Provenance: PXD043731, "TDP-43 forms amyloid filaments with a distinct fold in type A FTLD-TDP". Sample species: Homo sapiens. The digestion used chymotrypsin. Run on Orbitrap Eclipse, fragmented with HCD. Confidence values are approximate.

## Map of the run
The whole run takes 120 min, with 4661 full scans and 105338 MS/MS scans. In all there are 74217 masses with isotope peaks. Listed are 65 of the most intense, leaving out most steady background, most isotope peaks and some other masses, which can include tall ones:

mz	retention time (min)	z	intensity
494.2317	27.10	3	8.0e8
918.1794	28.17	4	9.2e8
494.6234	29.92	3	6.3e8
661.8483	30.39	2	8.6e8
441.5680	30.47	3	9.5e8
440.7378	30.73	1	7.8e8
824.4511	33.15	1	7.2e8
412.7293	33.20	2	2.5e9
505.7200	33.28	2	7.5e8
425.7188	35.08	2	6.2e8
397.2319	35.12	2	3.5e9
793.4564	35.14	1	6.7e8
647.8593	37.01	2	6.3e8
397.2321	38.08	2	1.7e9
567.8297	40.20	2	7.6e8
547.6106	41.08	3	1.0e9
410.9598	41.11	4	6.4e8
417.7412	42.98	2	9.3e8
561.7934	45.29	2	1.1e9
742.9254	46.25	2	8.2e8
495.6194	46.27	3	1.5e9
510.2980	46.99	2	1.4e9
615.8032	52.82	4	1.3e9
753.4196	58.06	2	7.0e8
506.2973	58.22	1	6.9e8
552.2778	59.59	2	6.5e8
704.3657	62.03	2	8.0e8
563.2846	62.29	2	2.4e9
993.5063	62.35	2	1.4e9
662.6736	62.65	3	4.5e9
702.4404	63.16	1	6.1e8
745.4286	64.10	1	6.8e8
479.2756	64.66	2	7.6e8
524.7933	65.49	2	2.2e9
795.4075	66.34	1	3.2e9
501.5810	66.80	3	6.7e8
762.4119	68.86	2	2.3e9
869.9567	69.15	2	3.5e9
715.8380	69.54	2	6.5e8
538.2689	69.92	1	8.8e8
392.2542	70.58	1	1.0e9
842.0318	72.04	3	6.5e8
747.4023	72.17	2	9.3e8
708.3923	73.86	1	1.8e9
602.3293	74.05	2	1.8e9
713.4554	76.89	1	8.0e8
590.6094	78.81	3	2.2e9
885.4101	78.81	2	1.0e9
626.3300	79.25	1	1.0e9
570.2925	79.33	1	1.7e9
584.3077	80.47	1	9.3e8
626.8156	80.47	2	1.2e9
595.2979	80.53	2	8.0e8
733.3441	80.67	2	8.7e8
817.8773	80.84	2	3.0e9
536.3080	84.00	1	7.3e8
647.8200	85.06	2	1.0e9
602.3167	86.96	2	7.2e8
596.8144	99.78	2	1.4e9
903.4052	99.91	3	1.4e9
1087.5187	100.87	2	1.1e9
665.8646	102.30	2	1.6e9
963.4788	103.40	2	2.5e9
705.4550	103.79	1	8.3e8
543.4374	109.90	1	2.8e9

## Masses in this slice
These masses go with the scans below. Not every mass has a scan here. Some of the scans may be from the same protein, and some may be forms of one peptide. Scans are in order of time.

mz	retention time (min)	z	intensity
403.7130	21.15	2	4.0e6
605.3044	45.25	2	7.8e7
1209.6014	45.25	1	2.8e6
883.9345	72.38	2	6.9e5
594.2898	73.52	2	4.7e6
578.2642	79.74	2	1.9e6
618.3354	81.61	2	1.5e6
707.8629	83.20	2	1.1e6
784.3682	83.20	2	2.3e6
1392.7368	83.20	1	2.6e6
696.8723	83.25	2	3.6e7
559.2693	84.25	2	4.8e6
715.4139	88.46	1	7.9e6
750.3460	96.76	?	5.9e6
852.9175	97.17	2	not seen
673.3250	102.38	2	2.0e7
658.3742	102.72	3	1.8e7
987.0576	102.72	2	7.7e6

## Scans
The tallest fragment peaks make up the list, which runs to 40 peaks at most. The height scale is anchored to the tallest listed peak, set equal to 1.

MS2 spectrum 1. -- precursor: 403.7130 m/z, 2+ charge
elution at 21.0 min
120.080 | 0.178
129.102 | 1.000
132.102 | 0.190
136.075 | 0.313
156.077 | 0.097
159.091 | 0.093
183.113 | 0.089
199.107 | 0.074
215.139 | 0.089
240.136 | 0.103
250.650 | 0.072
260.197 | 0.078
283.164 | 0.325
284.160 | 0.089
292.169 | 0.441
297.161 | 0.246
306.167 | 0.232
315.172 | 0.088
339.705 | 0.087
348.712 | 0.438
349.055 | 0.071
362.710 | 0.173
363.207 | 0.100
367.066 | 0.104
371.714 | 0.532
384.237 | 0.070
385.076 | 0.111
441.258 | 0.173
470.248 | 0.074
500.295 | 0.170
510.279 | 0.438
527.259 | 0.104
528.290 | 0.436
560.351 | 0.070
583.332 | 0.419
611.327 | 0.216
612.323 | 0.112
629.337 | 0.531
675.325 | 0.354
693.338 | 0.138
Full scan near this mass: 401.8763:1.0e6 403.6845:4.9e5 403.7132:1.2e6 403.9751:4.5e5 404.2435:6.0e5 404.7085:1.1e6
Peak labels:
  132.102 y_1 +L
  693.338 y_7
  384.237 b_4
  441.258 b_5 +G
  528.290 b_6 +S
  675.325 b_7 +M[Oxidation]
  215.139 y_2-64
  629.337 y_7-64
  510.279 b_6-18
  611.327 b_7-64
  500.295 a_6
  371.714 p-64^2+
Proposed peptide: LGRGGSM[Oxidation]L, very high, 99%
From: ATP-dependent 6-phosphofructokinase, liver type (PFKL, P17858)

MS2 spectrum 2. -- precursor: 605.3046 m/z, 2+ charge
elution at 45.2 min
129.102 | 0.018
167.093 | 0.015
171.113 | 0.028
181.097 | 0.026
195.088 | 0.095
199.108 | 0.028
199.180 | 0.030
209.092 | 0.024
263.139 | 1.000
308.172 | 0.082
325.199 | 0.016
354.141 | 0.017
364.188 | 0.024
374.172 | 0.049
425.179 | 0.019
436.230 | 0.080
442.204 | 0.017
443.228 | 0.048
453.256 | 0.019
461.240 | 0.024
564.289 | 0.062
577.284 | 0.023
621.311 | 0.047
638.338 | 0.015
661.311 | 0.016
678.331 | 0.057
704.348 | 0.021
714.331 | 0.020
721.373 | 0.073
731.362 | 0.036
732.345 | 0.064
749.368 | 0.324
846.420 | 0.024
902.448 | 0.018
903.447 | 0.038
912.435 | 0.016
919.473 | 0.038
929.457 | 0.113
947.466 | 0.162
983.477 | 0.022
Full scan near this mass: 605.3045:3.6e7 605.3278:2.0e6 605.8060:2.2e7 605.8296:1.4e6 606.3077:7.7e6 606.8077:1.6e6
Peak labels:
  263.139 y_2 +PF
  364.188 y_3 +T
  461.240 y_4 +P
  195.088 b_2 +GH
  308.172 b_3 +L
  436.230 b_4 +Q
  564.289 b_5 +Q
  621.311 b_6 +G
  678.331 b_7 +G
  749.368 b_8 +A
  846.420 b_9 +P
  947.466 b_10 +T
  443.228 y_4-18
  661.311 b_7-17
  731.362 b_8-18
  732.345 b_8-17
  929.457 b_10-18
  167.093 a_2
  721.373 a_8
  919.473 a_10
  171.113 internal PT-28
  181.097 internal PT-18
  199.108 internal PT
Proposed peptide: GHLQQGGAPTPF, very high, 99%
From: ATP-dependent 6-phosphofructokinase, liver type (PFKL, P17858)

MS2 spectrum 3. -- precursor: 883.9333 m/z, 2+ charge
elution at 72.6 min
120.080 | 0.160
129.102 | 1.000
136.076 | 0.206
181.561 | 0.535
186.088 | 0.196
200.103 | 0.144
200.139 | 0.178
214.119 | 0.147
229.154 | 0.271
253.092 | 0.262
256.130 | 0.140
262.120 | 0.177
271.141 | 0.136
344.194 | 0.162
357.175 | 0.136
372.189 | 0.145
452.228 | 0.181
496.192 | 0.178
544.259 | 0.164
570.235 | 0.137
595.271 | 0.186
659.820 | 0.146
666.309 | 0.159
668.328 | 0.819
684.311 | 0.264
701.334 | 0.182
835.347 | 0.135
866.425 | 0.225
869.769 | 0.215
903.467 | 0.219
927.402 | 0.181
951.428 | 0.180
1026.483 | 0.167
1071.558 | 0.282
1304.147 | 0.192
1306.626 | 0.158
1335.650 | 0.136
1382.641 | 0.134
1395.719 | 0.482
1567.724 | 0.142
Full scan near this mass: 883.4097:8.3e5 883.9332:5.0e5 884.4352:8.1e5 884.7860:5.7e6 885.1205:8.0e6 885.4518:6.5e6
Peak labels:
  262.120 y_2 +GW
  684.311 y_6
  927.402 y_8 +GW
  1026.483 y_9 +V
  1382.641 y_12 +VQE
  1567.724 y_14 +GQ
  200.139 b_2 +AK
  1335.650 b_12
  668.328 b_12^2+
  666.309 y_6-18
  659.820 b_12-17^2+
  357.175 internal VQE
  496.192 internal GWHD
Proposed peptide: AKGQVQEVGWHDVAGW, high, 90%
From: ATP-dependent 6-phosphofructokinase, liver type (PFKL, P17858)

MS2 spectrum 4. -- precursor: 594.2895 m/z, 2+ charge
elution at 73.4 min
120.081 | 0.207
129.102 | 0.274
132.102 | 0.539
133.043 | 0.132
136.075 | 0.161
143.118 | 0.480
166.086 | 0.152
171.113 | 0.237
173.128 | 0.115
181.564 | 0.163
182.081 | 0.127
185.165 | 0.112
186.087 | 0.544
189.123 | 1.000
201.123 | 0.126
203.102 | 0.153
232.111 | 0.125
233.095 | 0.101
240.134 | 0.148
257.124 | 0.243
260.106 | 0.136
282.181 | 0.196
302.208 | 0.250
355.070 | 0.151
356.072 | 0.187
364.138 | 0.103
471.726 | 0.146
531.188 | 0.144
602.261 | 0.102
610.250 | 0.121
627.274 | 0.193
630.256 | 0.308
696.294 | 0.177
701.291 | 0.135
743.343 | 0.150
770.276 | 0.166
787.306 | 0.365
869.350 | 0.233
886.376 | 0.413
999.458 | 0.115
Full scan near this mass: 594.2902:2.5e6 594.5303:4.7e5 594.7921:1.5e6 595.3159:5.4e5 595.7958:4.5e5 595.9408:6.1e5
Peak labels:
  132.102 y_1 +L
  189.123 y_2 +G
  302.208 y_3 +I
  186.087 b_2 +AN
  257.124 b_3 +A
  627.274 b_7
  787.306 b_8 +C[Carbamidomethyl]
  886.376 b_9 +V
  999.458 b_10 +I
  171.113 y_2-18
  610.250 b_7-17
  770.276 b_8-17
  869.350 b_9-17
  232.111 internal C[Carbamidomethyl]V-28
  260.106 internal C[Carbamidomethyl]V
  531.188 internal PDSAC[Carbamidomethyl]
  630.256 internal PDSAC[Carbamidomethyl]V
  133.043 C(cam) immonium
Proposed peptide: ANAPDSAC[Carbamidomethyl]VIGL, very high, 99%
From: ATP-dependent 6-phosphofructokinase, liver type (PFKL, P17858)

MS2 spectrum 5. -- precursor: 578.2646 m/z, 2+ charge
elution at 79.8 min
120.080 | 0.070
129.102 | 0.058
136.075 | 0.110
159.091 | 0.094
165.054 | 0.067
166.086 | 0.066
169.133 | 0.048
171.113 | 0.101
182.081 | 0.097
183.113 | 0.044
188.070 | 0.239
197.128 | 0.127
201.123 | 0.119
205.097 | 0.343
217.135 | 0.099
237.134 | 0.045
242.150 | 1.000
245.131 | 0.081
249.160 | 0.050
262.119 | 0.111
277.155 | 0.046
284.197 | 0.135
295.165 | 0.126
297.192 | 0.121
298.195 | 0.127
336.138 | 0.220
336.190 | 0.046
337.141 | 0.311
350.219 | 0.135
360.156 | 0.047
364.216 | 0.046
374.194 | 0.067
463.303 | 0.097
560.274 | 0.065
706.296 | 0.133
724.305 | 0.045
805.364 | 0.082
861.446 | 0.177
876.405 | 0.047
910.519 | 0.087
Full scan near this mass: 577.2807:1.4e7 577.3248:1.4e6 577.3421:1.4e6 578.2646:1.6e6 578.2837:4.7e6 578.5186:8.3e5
Peak labels:
  205.097 y_1 +W
  262.119 y_2 +G
  724.305 b_6
  706.296 b_6-18
  805.364 b_7-18
  876.405 b_8-18
  201.123 a_2
  159.091 W immonium
Proposed peptide: EVGWHDVAGW, high, 90%
From: ATP-dependent 6-phosphofructokinase, liver type (PFKL, P17858)

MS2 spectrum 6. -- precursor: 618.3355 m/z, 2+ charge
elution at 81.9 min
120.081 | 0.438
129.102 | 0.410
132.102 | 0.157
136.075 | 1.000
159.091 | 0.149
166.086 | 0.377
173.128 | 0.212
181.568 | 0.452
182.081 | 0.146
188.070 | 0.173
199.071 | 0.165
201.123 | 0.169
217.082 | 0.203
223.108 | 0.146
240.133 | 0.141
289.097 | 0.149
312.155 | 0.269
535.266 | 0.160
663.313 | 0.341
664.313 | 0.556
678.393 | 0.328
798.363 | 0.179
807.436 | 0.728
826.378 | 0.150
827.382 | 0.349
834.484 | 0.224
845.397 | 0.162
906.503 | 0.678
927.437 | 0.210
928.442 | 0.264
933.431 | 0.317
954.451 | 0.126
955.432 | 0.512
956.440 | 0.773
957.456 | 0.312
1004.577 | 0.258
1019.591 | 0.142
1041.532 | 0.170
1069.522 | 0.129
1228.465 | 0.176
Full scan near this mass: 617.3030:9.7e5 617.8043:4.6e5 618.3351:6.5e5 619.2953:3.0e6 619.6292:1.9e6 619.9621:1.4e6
Peak labels:
  182.081 y_1 +Y
  678.393 y_5
  807.436 y_6 +E
  906.503 y_7 +V
  1019.591 y_8 +I
  217.082 b_2 +ES
  199.071 b_2-18
  312.155 b_3-18
  136.075 Y immonium
Proposed peptide: ESIVENIRIY, very high, 99%
From: ATP-dependent 6-phosphofructokinase, liver type (PFKL, P17858)

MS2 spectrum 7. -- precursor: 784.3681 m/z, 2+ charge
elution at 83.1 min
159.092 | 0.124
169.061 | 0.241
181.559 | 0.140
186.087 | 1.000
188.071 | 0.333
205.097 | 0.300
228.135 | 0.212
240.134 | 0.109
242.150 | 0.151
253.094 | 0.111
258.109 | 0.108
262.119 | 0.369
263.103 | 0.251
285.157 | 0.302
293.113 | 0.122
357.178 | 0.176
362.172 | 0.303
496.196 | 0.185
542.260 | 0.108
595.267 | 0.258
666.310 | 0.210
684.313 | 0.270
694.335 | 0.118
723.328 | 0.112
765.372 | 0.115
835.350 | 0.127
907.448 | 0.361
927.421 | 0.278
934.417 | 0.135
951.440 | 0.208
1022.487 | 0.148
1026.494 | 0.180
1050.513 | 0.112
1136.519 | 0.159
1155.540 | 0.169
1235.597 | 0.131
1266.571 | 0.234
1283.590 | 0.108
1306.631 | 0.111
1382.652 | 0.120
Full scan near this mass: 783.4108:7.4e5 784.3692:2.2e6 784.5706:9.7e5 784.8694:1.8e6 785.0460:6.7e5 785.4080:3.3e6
Compared with scan 3, this peptide measures about 199.13 Da lighter. The peaks in common include scan 3's y_2, y_6, y_8, y_9 and y_12. Moved by the same mass: that scan's b_12 to 1136.519 (b_10 here).
Peak labels:
  205.097 y_1 +W
  262.119 y_2 +G
  684.313 y_6
  927.421 y_8 +GW
  1026.494 y_9 +V
  1155.540 y_10 +E
  1283.590 y_11 +Q
  1382.652 y_12 +V
  186.087 b_2 +GQ
  285.157 b_3 +V
  542.260 b_5 +QE
  1136.519 b_10
  1235.597 b_11 +V
  1306.631 b_12 +A
  666.310 y_6-18
  1266.571 y_11-17
  169.061 b_2-17
  228.135 internal QV
  253.094 internal HD
  258.109 internal QE
  357.178 internal VQE
  496.196 internal GWHD
  159.092 W immonium
Proposed peptide: GQVQEVGWHDVAGW, very high, 99%
From: ATP-dependent 6-phosphofructokinase, liver type (PFKL, P17858)

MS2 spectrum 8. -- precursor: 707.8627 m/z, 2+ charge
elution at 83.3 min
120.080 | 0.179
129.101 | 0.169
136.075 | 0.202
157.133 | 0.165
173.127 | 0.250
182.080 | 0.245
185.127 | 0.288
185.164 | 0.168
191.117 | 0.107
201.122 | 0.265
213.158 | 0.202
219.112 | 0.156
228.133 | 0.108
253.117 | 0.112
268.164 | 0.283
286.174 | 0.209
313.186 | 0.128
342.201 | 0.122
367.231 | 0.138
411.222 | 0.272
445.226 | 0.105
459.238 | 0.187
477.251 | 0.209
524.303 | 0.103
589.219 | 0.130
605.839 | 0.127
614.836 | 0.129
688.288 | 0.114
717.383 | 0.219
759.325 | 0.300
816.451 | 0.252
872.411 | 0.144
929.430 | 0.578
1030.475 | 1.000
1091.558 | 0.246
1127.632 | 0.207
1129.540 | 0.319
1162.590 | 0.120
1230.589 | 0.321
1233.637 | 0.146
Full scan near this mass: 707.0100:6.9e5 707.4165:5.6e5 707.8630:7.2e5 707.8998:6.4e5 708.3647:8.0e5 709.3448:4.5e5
Peak labels:
  182.080 y_1 +Y
  253.117 y_2 +A
  589.219 y_6
  688.288 y_7 +V
  759.325 y_8 +A
  872.411 y_9 +I
  929.430 y_10 +G
  1030.475 y_11 +T
  1129.540 y_12 +V
  1230.589 y_13 +T
  185.127 b_2 +LA
  286.174 b_3 +T
  1091.558 b_12
  1162.590 b_13 +A
  1233.637 b_14 +A
  268.164 b_3-18
  367.231 b_4-18
  157.133 a_2
  173.127 internal TV-28
  201.122 internal TV
  228.133 internal AVG
  136.075 Y immonium
Proposed peptide: LATVTGIAVGADAAY, carrying a sodium ion in place of a proton (+21.982 Da) at an undetermined site, high, 90%
From: ATP-dependent 6-phosphofructokinase, liver type (PFKL, P17858)

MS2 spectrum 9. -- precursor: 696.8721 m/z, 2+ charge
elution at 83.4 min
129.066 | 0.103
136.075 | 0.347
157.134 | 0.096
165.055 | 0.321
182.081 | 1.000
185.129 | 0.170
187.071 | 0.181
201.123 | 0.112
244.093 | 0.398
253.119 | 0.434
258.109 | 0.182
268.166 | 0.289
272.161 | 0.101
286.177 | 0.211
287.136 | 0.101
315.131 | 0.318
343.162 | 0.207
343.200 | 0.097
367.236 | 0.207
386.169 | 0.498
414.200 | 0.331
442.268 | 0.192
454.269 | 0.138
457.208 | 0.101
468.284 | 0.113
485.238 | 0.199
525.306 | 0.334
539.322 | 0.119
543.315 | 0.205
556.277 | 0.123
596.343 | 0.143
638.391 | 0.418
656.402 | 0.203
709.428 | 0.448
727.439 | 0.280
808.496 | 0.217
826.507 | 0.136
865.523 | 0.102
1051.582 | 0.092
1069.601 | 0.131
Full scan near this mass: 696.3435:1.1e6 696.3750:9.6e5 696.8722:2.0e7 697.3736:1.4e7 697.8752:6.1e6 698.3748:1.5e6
Compared with scan 8, the neutral mass is about 21.98 Da lighter. Recurring here: scan 8's b_2, b_3, y_1 and y_2. Shifted by that mass: scan 8's b_12 to 1069.601.
Peak labels:
  182.081 y_1 +Y
  253.119 y_2 +A
  185.129 b_2 +LA
  286.177 b_3 +T
  543.315 b_6 +VTG
  656.402 b_7 +I
  727.439 b_8 +A
  826.507 b_9 +V
  1069.601 b_12 +GAD
  268.166 b_3-18
  367.236 b_4-18
  468.284 b_5-18
  525.306 b_6-18
  638.391 b_7-18
  709.428 b_8-18
  808.496 b_9-18
  865.523 b_10-18
  1051.582 b_12-18
  157.134 a_2
  129.066 internal GA
  187.071 internal AD
  201.123 internal TV
  244.093 internal GAD
  258.109 internal ADA
  272.161 internal ATV
  315.131 internal GADA
  343.162 internal VGAD
  343.200 internal TGIA
  136.075 Y immonium
Proposed peptide: LATVTGIAVGADAAY, very high, 99%
From: ATP-dependent 6-phosphofructokinase, liver type (PFKL, P17858)

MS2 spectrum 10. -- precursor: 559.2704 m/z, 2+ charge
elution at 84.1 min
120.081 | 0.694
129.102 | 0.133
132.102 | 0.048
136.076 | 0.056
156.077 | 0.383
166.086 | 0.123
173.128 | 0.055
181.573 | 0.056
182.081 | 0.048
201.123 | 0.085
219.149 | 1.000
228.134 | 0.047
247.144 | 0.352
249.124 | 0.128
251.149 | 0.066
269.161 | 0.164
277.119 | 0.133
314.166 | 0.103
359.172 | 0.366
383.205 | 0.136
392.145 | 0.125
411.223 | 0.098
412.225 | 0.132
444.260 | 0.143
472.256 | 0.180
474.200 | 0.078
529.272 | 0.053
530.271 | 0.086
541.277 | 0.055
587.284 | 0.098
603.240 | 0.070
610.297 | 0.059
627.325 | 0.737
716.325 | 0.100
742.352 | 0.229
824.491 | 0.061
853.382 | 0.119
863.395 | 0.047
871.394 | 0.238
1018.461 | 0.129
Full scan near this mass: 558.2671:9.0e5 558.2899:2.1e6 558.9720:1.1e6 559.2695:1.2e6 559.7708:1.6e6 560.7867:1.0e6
Peak labels:
  156.077 y_1 +H
  269.161 y_2 +I
  383.205 y_3 +N
  530.271 y_4 +F
  627.325 y_5 +P
  314.166 y_5^2+
  742.352 y_6 +D
  871.394 y_7 +E
  1018.461 y_8 +F
  247.144 b_2 +VF
  251.149 y_2-18
  610.297 y_5-17
  853.382 y_7-18
  219.149 a_2
  228.134 internal NI
  249.124 internal FE-28
  277.119 internal FE
  359.172 internal PFN
  392.145 internal FED
  472.256 internal PFNI
  474.200 internal DPFN
  120.081 F immonium
Proposed peptide: VFEDPFNIH, very high, 99%
From: ATP-dependent 6-phosphofructokinase, liver type (PFKL, P17858)

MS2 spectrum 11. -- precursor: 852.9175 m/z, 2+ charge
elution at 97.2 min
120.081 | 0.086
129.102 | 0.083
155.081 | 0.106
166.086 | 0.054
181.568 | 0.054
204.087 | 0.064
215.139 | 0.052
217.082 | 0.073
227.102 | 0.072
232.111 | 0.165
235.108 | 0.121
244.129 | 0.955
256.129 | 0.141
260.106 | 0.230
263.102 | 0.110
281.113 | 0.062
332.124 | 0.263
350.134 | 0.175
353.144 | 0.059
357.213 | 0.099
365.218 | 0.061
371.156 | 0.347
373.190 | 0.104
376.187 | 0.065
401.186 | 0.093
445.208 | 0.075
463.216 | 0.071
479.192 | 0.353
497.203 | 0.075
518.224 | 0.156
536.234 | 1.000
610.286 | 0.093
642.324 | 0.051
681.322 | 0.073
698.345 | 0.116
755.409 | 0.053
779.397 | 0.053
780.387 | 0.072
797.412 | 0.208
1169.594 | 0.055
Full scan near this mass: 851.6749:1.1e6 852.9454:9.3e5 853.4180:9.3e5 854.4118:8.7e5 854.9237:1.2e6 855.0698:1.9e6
Peak labels:
  166.086 y_1 +F
  281.113 y_2 +D
  536.234 y_5 +PGT
  260.106 b_2 +C[Carbamidomethyl]V
  373.190 b_3 +I
  642.324 b_6 +PAT
  755.409 b_7 +I
  1169.594 b_11
  263.102 y_2-18
  518.224 y_5-18
  232.111 a_2
  256.129 internal PGT
  371.156 internal PGTD
  120.081 F immonium
Proposed peptide: C[Carbamidomethyl]VIPATISNNVPGTDF, high, 90%
From: ATP-dependent 6-phosphofructokinase, liver type (PFKL, P17858)

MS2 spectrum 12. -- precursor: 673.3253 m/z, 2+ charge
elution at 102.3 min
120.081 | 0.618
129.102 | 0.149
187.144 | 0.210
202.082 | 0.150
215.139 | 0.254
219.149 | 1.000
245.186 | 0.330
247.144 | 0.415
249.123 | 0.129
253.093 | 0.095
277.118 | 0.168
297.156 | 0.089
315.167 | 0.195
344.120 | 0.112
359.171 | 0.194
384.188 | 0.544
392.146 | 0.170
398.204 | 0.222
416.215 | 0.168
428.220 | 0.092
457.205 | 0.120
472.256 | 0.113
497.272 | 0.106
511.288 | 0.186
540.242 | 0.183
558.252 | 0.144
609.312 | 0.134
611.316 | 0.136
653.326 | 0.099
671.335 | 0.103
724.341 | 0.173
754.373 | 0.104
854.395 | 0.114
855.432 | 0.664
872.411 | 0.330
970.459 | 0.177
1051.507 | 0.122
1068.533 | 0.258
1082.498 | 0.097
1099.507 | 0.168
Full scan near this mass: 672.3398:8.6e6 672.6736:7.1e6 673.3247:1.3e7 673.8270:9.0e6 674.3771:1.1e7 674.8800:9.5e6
Relative to scan 10, the neutral mass is about 228.11 Da heavier. Recurring here: scan 10's b_2. Moved by the same mass, divided by the ion's charge: that scan's y_1 to 384.188 (y_3 here), y_2 to 497.272 (y_4 here), y_3 to 611.316 (y_5 here), y_5 to 855.432 (y_7 here), y_5^2+ to 428.220 (y_7^2+ here).
Peak labels:
  384.188 y_3 +HDL
  497.272 y_4 +I
  611.316 y_5 +N
  855.432 y_7 +PF
  428.220 y_7^2+
  970.459 y_8 +D
  247.144 b_2 +VF
  1099.507 b_9
  297.156 y_5-18^2+
  1082.498 b_9-17
  219.149 a_2
  249.123 internal FE-28
  253.093 internal HD
  277.118 internal FE
  359.171 internal PFN
  392.146 internal FED
  472.256 internal PFNI
  609.312 internal PFNIH
  724.341 internal PFNIHD
  120.081 F immonium
Proposed peptide: VFEDPFNIHDL, very high, 99%
From: ATP-dependent 6-phosphofructokinase, liver type (PFKL, P17858)

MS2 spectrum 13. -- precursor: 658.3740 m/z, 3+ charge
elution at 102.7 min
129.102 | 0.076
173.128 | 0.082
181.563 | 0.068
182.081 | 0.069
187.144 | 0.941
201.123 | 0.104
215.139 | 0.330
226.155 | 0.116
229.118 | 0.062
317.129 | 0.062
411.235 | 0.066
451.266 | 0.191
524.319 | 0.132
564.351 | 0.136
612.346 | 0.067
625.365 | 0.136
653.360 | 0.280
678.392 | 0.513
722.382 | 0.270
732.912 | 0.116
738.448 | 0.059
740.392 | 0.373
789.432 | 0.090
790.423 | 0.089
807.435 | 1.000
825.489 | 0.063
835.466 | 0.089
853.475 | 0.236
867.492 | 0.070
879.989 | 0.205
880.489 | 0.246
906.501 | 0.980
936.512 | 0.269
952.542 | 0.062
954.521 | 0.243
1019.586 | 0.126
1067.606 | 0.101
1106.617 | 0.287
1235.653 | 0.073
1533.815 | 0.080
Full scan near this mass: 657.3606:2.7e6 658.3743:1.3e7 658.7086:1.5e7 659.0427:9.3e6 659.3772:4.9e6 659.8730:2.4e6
Compared with scan 6, the neutral mass is about 737.44 Da heavier. Shared peaks include that scan's y_1, y_5, y_6, y_7 and y_8. Shifted by that mass: scan 6's b_2 to 954.521 (b_9 here).
Peak labels:
  182.081 y_1 +Y
  451.266 y_3 +RI
  564.351 y_4 +I
  678.392 y_5 +N
  807.435 y_6 +E
  906.501 y_7 +V
  1019.586 y_8 +I
  1106.617 y_9 +S
  1235.653 y_10 +E
  1533.815 y_13 +GQL
  879.989 y_15^2+ +PK
  215.139 b_2 +TL
  625.365 b_6
  738.448 b_7 +L
  867.492 b_8 +E
  954.521 b_9 +S
  1067.606 b_10 +I
  936.512 b_9-18
  187.144 a_2
  173.128 internal SI-28
  201.123 internal SI
  226.155 internal PK
  229.118 internal VE
  411.235 internal PKGQ
  524.319 internal PKGQL
  653.360 internal PKGQLE
  880.489 y_15^2+ iso1
Proposed peptide: TLPKGQLESIVENIRIY, very high, 99%
From: ATP-dependent 6-phosphofructokinase, liver type (PFKL, P17858)

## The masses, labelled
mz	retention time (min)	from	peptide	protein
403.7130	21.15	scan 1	LGRGGSM[Oxidation]L	PFKL
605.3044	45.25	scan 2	GHLQQGGAPTPF	PFKL
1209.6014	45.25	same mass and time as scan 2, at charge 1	GHLQQGGAPTPF	PFKL
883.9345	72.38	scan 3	AKGQVQEVGWHDVAGW	PFKL
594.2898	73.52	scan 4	ANAPDSAC[Carbamidomethyl]VIGL	PFKL
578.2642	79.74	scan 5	EVGWHDVAGW	PFKL
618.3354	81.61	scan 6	ESIVENIRIY	PFKL
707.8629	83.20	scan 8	LATVTGIAVGADAAY and a sodium ion in place of a proton (+21.982 Da), position not fixed by the fragments	PFKL
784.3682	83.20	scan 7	GQVQEVGWHDVAGW	PFKL
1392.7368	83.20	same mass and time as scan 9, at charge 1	LATVTGIAVGADAAY	PFKL
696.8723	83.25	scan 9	LATVTGIAVGADAAY	PFKL
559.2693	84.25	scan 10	VFEDPFNIH	PFKL
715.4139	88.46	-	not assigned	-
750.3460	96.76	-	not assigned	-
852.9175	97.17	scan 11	C[Carbamidomethyl]VIPATISNNVPGTDF	PFKL
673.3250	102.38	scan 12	VFEDPFNIHDL	PFKL
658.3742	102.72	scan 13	TLPKGQLESIVENIRIY	PFKL
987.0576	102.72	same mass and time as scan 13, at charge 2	TLPKGQLESIVENIRIY	PFKL

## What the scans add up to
- Scans 1, 2, 3, 4, 5, 6, 7, 8, 9, 10, 11, 12 and 13: 12 peptides of ATP-dependent 6-phosphofructokinase, liver type (PFKL, P17858). These scans cover residues 443-466, 471-487, 522-537, 579-604, 659-670 and 701-712 of its 780 residues.